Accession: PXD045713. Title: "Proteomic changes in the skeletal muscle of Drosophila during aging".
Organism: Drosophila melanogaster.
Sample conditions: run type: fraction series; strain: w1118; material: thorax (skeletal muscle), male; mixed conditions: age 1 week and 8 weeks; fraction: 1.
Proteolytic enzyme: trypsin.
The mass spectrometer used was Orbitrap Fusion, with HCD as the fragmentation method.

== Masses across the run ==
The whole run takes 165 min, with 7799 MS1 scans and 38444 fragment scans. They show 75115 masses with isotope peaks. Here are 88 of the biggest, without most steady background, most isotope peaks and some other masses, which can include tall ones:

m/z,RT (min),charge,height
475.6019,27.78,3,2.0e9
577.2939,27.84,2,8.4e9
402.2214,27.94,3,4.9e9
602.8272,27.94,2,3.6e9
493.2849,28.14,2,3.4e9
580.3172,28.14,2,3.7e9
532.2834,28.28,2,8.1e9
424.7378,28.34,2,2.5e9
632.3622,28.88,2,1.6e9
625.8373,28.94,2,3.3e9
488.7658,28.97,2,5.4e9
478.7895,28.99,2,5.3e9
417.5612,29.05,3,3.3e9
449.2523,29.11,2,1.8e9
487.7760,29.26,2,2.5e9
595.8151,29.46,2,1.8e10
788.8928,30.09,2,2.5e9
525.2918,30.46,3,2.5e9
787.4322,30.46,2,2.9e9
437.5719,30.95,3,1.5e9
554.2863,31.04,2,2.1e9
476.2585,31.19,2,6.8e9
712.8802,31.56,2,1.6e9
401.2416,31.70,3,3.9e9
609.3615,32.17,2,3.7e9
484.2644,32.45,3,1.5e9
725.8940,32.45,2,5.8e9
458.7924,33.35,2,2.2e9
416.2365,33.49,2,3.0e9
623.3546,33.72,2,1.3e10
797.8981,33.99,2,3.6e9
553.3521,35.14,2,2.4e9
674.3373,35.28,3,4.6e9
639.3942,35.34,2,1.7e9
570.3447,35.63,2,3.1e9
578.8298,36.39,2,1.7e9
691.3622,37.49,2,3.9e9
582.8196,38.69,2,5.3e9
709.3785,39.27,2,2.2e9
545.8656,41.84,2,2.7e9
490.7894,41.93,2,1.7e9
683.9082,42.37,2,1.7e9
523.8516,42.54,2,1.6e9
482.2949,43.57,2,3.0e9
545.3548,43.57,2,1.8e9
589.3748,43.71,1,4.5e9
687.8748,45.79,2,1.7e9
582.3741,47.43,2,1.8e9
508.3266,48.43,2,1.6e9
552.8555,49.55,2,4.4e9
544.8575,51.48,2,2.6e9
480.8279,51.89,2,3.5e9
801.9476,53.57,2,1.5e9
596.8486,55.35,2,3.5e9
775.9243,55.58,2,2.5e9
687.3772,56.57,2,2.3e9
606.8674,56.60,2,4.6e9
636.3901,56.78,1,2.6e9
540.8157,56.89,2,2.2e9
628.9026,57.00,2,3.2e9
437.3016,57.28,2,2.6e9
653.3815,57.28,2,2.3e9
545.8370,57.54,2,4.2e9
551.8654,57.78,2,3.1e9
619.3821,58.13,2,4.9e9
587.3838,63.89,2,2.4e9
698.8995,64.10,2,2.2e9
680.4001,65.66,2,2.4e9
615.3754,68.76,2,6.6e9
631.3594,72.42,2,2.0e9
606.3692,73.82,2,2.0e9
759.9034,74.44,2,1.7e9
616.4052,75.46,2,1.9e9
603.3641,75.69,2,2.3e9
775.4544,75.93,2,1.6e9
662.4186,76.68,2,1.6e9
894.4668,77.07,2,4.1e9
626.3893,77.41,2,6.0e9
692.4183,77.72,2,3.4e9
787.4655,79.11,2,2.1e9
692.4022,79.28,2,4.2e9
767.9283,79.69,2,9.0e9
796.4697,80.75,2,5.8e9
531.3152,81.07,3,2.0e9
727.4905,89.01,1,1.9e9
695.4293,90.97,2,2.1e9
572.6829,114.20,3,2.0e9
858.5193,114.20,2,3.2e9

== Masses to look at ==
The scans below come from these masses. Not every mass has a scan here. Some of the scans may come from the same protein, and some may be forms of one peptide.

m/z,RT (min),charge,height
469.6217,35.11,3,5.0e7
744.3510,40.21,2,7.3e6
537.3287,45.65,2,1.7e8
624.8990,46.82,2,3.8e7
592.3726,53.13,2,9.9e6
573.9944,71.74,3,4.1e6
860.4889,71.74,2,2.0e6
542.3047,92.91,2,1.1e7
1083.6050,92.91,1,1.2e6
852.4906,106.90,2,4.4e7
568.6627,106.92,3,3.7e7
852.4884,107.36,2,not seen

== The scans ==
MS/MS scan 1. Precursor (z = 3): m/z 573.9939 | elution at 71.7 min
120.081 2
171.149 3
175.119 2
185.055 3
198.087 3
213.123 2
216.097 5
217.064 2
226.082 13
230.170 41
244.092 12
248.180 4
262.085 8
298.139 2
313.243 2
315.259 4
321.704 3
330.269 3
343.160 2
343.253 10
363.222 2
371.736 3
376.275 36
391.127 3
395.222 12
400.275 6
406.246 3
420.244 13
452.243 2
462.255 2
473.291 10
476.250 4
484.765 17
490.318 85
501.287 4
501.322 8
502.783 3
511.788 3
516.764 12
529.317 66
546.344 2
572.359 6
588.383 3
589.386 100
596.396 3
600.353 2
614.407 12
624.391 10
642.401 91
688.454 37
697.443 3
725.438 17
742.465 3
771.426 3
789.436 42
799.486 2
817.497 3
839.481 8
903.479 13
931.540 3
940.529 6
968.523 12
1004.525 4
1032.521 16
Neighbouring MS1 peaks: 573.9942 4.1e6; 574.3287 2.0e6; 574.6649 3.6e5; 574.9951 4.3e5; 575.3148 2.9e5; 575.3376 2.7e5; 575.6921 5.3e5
Leading candidate: (tmt)-IGELM(ox)NEVVNK(tmt)
Conf.: almost certain, 99%
Other possibilities: none in contention
Explained peaks: {"y3": 589.386, "b4": 642.401, "y2": 490.318, "b3": 529.317, "b5": 789.436, "tag ion": 230.170, "y4": 688.454, "y1": 376.275, "b5-CH4SO": 725.438, "b7": 1032.521, "internal-NE-H2O": 226.082, "b6": 903.479, "internal-NE": 244.092, "a4": 614.407, "b7-CH4SO": 968.523, "y2-NH3": 473.291, "b4-H2O": 624.391, "b1": 343.253, "a3": 501.322, "b6-CH4SO": 839.481, "internal-M(ox)N": 262.085, "b2": 400.275, "y3-NH3": 572.359, "internal-NE-CO": 216.097, "a7": 1004.525, "a1": 315.259, "y6": 931.540, "b5-H2O": 771.426, "y5": 817.497, "internal-M(ox)NE": 391.127, "internal-NEV": 343.160, "y5-H2O": 799.486}

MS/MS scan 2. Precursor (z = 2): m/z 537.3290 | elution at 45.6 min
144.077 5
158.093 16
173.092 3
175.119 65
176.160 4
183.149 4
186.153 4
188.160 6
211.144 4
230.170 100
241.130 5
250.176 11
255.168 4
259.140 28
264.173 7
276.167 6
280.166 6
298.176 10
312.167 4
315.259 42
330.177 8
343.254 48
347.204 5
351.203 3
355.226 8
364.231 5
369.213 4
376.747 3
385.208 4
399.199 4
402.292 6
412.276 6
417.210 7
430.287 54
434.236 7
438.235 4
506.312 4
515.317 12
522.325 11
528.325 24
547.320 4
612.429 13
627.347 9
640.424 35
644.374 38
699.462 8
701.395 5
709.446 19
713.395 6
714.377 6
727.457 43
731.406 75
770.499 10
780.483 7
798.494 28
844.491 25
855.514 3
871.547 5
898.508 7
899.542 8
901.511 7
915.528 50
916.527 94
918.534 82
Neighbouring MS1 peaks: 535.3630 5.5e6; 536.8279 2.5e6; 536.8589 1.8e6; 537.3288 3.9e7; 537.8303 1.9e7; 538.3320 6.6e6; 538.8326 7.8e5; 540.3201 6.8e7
Leading candidate: (tmt)-ISPLSATR
Conf.: almost certain, 99%
Other possibilities: none in contention
Explained peaks: {"tag ion": 230.170, "y7": 731.406, "y1": 175.119, "b2": 430.287, "b1": 343.254, "b5": 727.457, "a1": 315.259, "y6": 644.374, "b4": 640.424, "y2-NH3": 259.140, "b6": 798.494, "p-H2O(2+)": 528.325, "b5-H2O": 709.446, "y1-NH3": 158.093, "a4": 612.429, "internal-SPL": 298.176, "a6": 770.499, "y6-NH3": 627.347, "a5": 699.462, "y3-NH3": 330.177, "b7": 899.542, "y4": 434.236, "b6-H2O": 780.483, "y4-NH3": 417.210, "internal-SPL-H2O": 280.166, "a2": 402.292, "y7-NH3": 714.377, "b2-H2O": 412.276, "y2": 276.167, "y7-H2O": 713.395, "y3": 347.204, "a7": 871.547, "internal-SPLS": 385.208, "internal-PL-CO": 183.149, "y5": 547.320, "internal-PLSA": 369.213, "internal-PL": 211.144, "internal-AT": 173.092}

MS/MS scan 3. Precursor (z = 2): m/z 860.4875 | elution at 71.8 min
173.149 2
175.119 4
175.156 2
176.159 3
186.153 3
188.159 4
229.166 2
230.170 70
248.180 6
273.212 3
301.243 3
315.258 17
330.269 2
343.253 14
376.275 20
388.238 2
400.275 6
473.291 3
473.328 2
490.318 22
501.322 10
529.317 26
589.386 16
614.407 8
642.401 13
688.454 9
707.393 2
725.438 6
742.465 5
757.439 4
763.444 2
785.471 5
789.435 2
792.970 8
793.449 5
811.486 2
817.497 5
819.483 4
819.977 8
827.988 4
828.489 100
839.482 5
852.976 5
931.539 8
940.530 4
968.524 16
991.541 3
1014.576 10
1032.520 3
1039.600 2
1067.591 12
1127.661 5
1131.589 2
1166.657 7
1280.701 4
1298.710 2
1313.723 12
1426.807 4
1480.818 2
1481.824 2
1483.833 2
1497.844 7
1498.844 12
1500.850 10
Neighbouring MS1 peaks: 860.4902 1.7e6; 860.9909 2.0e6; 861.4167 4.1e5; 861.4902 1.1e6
The same neutral mass as scan 1, in a different charge state and at about the same time. Recurring here: that scan's b5, b7, y1, y2, y3, y4, y5 and y6.
Leading candidate: (tmt)-IGELM(ox)NEVVNK(tmt)
Conf.: almost certain, 99%
Other possibilities: none in contention
Explained peaks: {"p-CH4SO(2+)": 828.489, "tag ion": 230.170, "b3": 529.317, "y2": 490.318, "y1": 376.275, "a1": 315.258, "b7-CH4SO": 968.524, "y3": 589.386, "b1": 343.253, "b4": 642.401, "b8-CH4SO": 1067.591, "y10-CH4SO": 1313.723, "y7-CH4SO": 1014.576, "a3": 501.322, "y4": 688.454, "y6": 931.539, "a4": 614.407, "b9-CH4SO": 1166.657, "b5-CH4SO": 725.438, "b2": 400.275, "y8-CH4SO": 1127.661, "b6-CH4SO": 839.482, "y5": 817.497, "b10-CH4SO": 1280.701, "b7": 1032.520, "y2-NH3": 473.291, "b5": 789.435, "b8": 1131.589}

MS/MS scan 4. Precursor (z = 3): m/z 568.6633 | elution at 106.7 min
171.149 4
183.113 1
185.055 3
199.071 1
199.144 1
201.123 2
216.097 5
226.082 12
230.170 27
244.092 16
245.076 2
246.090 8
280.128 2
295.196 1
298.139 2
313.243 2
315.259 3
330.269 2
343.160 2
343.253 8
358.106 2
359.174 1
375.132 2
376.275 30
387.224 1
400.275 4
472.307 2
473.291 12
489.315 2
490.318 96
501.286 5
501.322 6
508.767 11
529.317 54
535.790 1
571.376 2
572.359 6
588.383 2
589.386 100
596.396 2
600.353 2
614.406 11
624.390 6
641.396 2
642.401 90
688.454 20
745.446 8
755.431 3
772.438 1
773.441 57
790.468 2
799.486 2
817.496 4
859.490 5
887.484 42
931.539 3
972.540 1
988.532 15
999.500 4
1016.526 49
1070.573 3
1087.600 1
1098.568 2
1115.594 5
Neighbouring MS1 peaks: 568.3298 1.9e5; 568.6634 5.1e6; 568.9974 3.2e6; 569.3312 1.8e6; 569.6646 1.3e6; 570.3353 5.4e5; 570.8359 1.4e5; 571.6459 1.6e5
Compared with scan 1, this peptide measures about 15.99 Da lighter. Recurring here: scan 1's b3, b4, y1, y2, y3, y4, y5 and y6. Shifted by that mass: that scan's b5 to 773.441, b6 to 887.484, b7 to 1016.526.
Leading candidate: (tmt)-IGELMNEVVNK(tmt)
Conf.: almost certain, 99%
Other possibilities: none in contention
Explained peaks: {"y3": 589.386, "y2": 490.318, "b4": 642.401, "b5": 773.441, "b3": 529.317, "b7": 1016.526, "b6": 887.484, "y1": 376.275, "tag ion": 230.170, "y4": 688.454, "internal-NE": 244.092, "a7": 988.532, "internal-NE-H2O": 226.082, "y2-NH3": 473.291, "a4": 614.406, "b1": 343.253, "internal-MN": 246.090, "a5": 745.446, "a3": 501.322, "b4-H2O": 624.390, "y3-NH3": 572.359, "b8": 1115.594, "a6": 859.490, "internal-NE-CO": 216.097, "y5": 817.496, "b2": 400.275, "internal-VV-CO": 171.149, "b7-NH3": 999.500, "b5-H2O": 755.431, "a1": 315.259, "y6": 931.539, "internal-MNE": 375.132, "internal-NEV": 343.160, "y2-H2O": 472.307, "y5-H2O": 799.486, "y3-H2O": 571.376, "b8-NH3": 1098.568, "a8": 1087.600, "internal-VV": 199.144, "internal-LMN": 359.174, "y3(2+)": 295.196}

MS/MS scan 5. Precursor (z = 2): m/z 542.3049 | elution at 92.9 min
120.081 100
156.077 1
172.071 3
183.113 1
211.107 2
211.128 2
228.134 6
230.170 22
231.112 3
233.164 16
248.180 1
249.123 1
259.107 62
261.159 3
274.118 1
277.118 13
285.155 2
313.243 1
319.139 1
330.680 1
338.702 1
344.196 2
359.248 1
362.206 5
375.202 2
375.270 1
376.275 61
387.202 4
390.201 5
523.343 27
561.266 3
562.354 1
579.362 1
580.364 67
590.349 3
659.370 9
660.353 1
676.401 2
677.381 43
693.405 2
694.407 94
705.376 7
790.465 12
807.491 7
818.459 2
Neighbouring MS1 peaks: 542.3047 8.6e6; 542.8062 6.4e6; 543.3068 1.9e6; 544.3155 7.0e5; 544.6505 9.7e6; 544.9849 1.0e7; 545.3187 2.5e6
Leading candidate: (ac)-SFINGFK(tmt)
Conf.: almost certain, 99%
Other possibilities: none in contention
Explained peaks: {"immonium F": 120.081, "y4": 694.407, "y3": 580.364, "b2-H2O": 259.107, "y1": 376.275, "y4-NH3": 677.381, "y2": 523.343, "tag ion": 230.170, "internal-FI-CO": 233.164, "b2": 277.118, "y5-NH3": 790.465, "y5": 807.491, "internal-IN": 228.134, "b3": 390.201, "a3": 362.206, "internal-NG": 172.071, "b5": 561.266, "internal-FI": 261.159, "internal-ING": 285.155, "y4-H2O": 676.401, "internal-FIN": 375.202, "y1-NH3": 359.248, "internal-NGF": 319.139, "a2": 249.123, "y3-H2O": 562.354}

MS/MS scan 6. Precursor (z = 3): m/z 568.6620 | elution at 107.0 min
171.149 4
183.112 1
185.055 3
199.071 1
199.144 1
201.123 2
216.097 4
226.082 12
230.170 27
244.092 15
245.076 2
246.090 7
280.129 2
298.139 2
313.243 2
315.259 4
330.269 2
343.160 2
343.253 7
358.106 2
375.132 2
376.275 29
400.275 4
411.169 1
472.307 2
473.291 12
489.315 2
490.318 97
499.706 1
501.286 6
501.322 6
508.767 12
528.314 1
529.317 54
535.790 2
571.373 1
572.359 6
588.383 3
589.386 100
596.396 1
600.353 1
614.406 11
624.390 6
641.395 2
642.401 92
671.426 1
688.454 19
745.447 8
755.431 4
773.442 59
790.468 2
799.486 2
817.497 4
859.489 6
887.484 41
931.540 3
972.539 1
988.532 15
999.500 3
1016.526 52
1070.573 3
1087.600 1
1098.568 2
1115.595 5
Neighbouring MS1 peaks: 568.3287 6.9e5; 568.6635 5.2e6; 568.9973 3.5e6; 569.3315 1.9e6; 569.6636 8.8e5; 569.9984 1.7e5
Same precursor as scan 4 and at about the same time. The peaks in common include scan 4's b7, b8, y1, y2, y3, y4, y5 and y6.
Leading candidate: (tmt)-IGELMNEVVNK(tmt)
Conf.: almost certain, 99%
Other possibilities: none in contention
Explained peaks: {"y3": 589.386, "y2": 490.318, "b4": 642.401, "b5": 773.442, "b3": 529.317, "b7": 1016.526, "b6": 887.484, "y1": 376.275, "tag ion": 230.170, "y4": 688.454, "a7": 988.532, "internal-NE": 244.092, "internal-NE-H2O": 226.082, "y2-NH3": 473.291, "a4": 614.406, "a5": 745.447, "b1": 343.253, "internal-MN": 246.090, "a3": 501.322, "y3-NH3": 572.359, "b4-H2O": 624.390, "a6": 859.489, "b8": 1115.595, "internal-VV-CO": 171.149, "y5": 817.497, "internal-NE-CO": 216.097, "a1": 315.259, "b2": 400.275, "b5-H2O": 755.431, "b7-NH3": 999.500, "y6": 931.540, "internal-MNE": 375.132, "internal-NEV": 343.160, "b8-NH3": 1098.568, "y2-H2O": 472.307, "y5-H2O": 799.486, "internal-VV": 199.144, "y3-H2O": 571.373, "a8": 1087.600, "y4-NH3": 671.426}

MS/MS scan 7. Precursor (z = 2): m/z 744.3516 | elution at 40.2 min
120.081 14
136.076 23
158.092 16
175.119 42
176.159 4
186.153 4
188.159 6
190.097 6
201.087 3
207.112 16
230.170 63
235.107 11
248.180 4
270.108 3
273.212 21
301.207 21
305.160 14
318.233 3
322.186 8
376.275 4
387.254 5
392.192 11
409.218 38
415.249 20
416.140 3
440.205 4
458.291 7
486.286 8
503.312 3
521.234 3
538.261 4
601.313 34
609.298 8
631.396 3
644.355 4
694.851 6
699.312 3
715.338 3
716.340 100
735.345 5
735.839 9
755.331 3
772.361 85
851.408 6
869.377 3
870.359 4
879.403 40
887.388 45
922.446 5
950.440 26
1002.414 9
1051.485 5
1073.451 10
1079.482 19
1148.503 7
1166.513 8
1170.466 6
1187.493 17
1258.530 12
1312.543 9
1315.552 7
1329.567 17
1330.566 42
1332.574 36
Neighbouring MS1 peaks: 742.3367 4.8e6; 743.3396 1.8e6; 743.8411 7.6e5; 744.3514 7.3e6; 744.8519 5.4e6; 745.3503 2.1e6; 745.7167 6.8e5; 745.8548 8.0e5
Leading candidate: (tmt)-ANADDYAESFR
Conf.: almost certain, 99%
Other possibilities: none in contention
Explained peaks: {"b5": 716.340, "y6": 772.361, "tag ion": 230.170, "y7": 887.388, "y1": 175.119, "b6": 879.403, "y3": 409.218, "b4": 601.313, "b7": 950.440, "immonium Y": 136.076, "a1": 273.212, "b1": 301.207, "b2": 415.249, "b8": 1079.482, "y10": 1187.493, "internal-YA-CO": 207.112, "y1-NH3": 158.092, "immonium F": 120.081, "y2-NH3": 305.160, "internal-YA": 235.107, "y3-NH3": 392.192, "y9": 1073.451, "p-NH3(2+)": 735.839, "y8": 1002.414, "b3": 486.286, "y5": 609.298, "b9": 1166.513, "y2": 322.186, "a3": 458.291, "b9-H2O": 1148.503, "y10-NH3": 1170.466, "a6": 851.408, "a7": 922.446, "p-H2O(2+)": 735.345, "a8": 1051.485, "a2": 387.254, "y4": 538.261, "y7-NH3": 870.359, "internal-AE": 201.087, "b5-NH3": 699.312, "internal-NADD": 416.140, "y6-NH3": 755.331, "y4-NH3": 521.234, "y7-H2O": 869.377}

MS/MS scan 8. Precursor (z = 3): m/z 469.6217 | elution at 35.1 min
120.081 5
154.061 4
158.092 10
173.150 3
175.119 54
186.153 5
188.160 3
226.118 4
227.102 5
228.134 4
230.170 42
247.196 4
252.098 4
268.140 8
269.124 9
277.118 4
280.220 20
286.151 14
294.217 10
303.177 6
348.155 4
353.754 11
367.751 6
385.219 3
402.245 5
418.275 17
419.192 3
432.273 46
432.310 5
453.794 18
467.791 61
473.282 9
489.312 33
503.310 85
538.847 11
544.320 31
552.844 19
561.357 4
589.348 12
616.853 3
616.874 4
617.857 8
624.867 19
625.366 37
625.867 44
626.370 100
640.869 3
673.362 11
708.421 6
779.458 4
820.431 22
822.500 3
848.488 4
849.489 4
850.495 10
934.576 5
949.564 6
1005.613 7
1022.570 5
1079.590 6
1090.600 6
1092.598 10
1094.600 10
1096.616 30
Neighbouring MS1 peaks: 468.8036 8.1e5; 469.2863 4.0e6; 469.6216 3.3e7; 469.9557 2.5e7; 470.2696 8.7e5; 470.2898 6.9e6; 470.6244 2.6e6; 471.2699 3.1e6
Leading candidate: (tmt)-K(tmt)FEAAVQR
Conf.: almost certain, 99%
Other possibilities: none in contention
Explained peaks: {"b5(2+)": 503.310, "b4(2+)": 467.791, "y1": 175.119, "b3(2+)": 432.273, "tag ion": 230.170, "y5": 544.320, "y7": 820.431, "b6(2+)": 552.844, "y2-NH3": 286.151, "y6": 673.362, "y1-NH3": 158.092, "b1(2+)": 294.217, "y4": 473.282, "b5": 1005.613, "b2(2+)": 367.751, "y2": 303.177, "immonium F": 120.081, "b4": 934.576, "y3": 402.245, "internal-VQ": 228.134, "b7(2+)": 616.874, "internal-FE": 277.118, "internal-FEA": 348.155, "y3-NH3": 385.219, "internal-FEAA": 419.192}

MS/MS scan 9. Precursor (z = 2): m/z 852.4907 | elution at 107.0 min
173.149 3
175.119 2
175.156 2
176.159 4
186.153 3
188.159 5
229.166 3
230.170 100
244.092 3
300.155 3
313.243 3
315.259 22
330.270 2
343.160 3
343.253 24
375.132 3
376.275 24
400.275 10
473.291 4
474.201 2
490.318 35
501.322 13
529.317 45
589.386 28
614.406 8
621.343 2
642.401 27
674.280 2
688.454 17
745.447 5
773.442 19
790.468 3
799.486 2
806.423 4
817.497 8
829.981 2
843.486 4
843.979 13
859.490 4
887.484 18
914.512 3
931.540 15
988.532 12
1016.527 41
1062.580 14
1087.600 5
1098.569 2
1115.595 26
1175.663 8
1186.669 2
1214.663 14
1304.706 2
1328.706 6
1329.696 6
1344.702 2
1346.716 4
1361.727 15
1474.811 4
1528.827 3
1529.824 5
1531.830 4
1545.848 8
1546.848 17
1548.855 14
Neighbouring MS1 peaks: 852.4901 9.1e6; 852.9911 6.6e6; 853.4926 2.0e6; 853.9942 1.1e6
The same neutral mass as scan 4, in a different charge state and at about the same time. The peaks in common include scan 4's b7, b8, y1, y2, y3, y4, y5 and y6.
Leading candidate: (tmt)-IGELMNEVVNK(tmt)
Conf.: almost certain, 99%
Other possibilities: none in contention
Explained peaks: {"tag ion": 230.170, "b3": 529.317, "b7": 1016.527, "y2": 490.318, "y3": 589.386, "b4": 642.401, "b8": 1115.595, "y1": 376.275, "b1": 343.253, "a1": 315.259, "b5": 773.442, "b6": 887.484, "y4": 688.454, "y6": 931.540, "y10": 1361.727, "b9": 1214.663, "y7": 1062.580, "p-NH3(2+)": 843.979, "a3": 501.322, "a7": 988.532, "b2": 400.275, "y8": 1175.663, "y5": 817.497, "a4": 614.406, "b10": 1328.706, "a8": 1087.600, "a5": 745.447, "p-H2O(2+)": 843.486, "y2-NH3": 473.291, "a6": 859.490, "y6-NH3": 914.512, "internal-NEV": 343.160, "internal-NE": 244.092, "internal-MNE": 375.132, "internal-GEL": 300.155, "y5-H2O": 799.486, "y10-NH3": 1344.702, "y9": 1304.706, "a9": 1186.669, "b8-NH3": 1098.569, "internal-MNEV": 474.201}

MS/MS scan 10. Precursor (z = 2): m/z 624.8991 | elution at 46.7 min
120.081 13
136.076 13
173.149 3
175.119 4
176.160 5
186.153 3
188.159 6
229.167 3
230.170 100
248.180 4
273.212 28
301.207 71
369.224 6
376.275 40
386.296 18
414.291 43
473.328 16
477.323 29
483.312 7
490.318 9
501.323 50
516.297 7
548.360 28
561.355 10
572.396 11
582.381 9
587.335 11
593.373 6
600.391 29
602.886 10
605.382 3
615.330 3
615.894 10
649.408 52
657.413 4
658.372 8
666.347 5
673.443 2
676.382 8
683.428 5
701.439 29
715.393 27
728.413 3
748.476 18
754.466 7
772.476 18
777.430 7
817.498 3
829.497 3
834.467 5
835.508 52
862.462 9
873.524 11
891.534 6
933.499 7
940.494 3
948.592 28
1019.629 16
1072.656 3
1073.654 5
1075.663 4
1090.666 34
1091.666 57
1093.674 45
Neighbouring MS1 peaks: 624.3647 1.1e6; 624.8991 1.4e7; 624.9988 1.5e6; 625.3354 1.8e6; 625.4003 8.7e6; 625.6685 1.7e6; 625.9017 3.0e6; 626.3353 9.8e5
Leading candidate: (tmt)-AISVTATK(tmt)
Conf.: almost certain, 99%
Other possibilities: none in contention
Explained peaks: {"tag ion": 230.170, "b1": 301.207, "y6": 835.508, "y4": 649.408, "b3": 501.323, "b2": 414.291, "y1": 376.275, "y2": 477.323, "b4": 600.391, "b5": 701.439, "a1": 273.212, "y3": 548.360, "y7": 948.592, "b6": 772.476, "y5": 748.476, "a2": 386.296, "a3": 473.328, "b7": 873.524, "a4": 572.396, "p-H2O(2+)": 615.894, "b4-H2O": 582.381, "b3-H2O": 483.312, "b6-H2O": 754.466, "b5-H2O": 683.428, "y6-H2O": 817.498, "a5": 673.443}

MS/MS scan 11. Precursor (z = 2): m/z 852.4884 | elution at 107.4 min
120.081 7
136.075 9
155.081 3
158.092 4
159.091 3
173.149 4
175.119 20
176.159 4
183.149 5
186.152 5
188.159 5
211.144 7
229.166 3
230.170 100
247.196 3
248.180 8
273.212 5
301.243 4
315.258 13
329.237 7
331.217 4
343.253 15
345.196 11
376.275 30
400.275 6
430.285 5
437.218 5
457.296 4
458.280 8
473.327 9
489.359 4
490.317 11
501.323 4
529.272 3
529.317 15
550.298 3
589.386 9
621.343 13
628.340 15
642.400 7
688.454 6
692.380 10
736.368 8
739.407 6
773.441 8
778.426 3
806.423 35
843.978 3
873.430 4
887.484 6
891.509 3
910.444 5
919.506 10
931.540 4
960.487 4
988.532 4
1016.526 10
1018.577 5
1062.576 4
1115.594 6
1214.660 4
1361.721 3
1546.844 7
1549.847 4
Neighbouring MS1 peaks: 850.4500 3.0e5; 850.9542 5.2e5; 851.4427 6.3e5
Same neutral mass as scan 6, in a different charge state and at about the same time. Recurring here: that scan's b6, b7, b8, y1, y2, y3, y4 and y6.
Leading candidate: (tmt)-IGELMNEVVNK(tmt)
Conf.: almost certain, 99%
Other possibilities: none in contention
Explained peaks: {"tag ion": 230.170, "y1": 376.275, "b3": 529.317, "b1": 343.253, "a1": 315.258, "y2": 490.317, "b7": 1016.526, "y3": 589.386, "b5": 773.441, "b4": 642.400, "b6": 887.484, "b2": 400.275, "b8": 1115.594, "y4": 688.454, "a3": 501.323, "y7": 1062.576, "b9": 1214.660, "y6": 931.540, "a7": 988.532, "p-NH3(2+)": 843.978, "y10": 1361.721}

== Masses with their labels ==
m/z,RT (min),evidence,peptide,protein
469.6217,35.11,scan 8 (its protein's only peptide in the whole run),(tmt)-K(tmt)FEAAVQR,LD24471p (O77477) (rests on one peptide)
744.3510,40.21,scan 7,(tmt)-ANADDYAESFR,TppII
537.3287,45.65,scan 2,(tmt)-ISPLSATR,TppII
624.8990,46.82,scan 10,(tmt)-AISVTATK(tmt),TppII
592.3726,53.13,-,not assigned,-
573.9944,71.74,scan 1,(tmt)-IGELM(ox)NEVVNK(tmt),TppII
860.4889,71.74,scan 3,(tmt)-IGELM(ox)NEVVNK(tmt),TppII
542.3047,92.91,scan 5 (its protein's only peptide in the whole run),(ac)-SFINGFK(tmt),GEO13356p1 (A8DYW4) (rests on one peptide)
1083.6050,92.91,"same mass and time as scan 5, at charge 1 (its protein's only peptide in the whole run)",(ac)-SFINGFK(tmt),GEO13356p1 (A8DYW4) (rests on one peptide)
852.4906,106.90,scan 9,(tmt)-IGELMNEVVNK(tmt),TppII
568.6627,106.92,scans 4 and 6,(tmt)-IGELMNEVVNK(tmt),TppII
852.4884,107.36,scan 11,(tmt)-IGELMNEVVNK(tmt),TppII

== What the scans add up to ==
- Scans 1, 2, 3, 4, 6, 7, 9, 10 and 11: 4 peptides of Tripeptidyl-peptidase 2 (TppII, Q9V6K1). These scans cover residues 440-450, 581-588, 918-925 and 1188-1198 of its 1441 residues.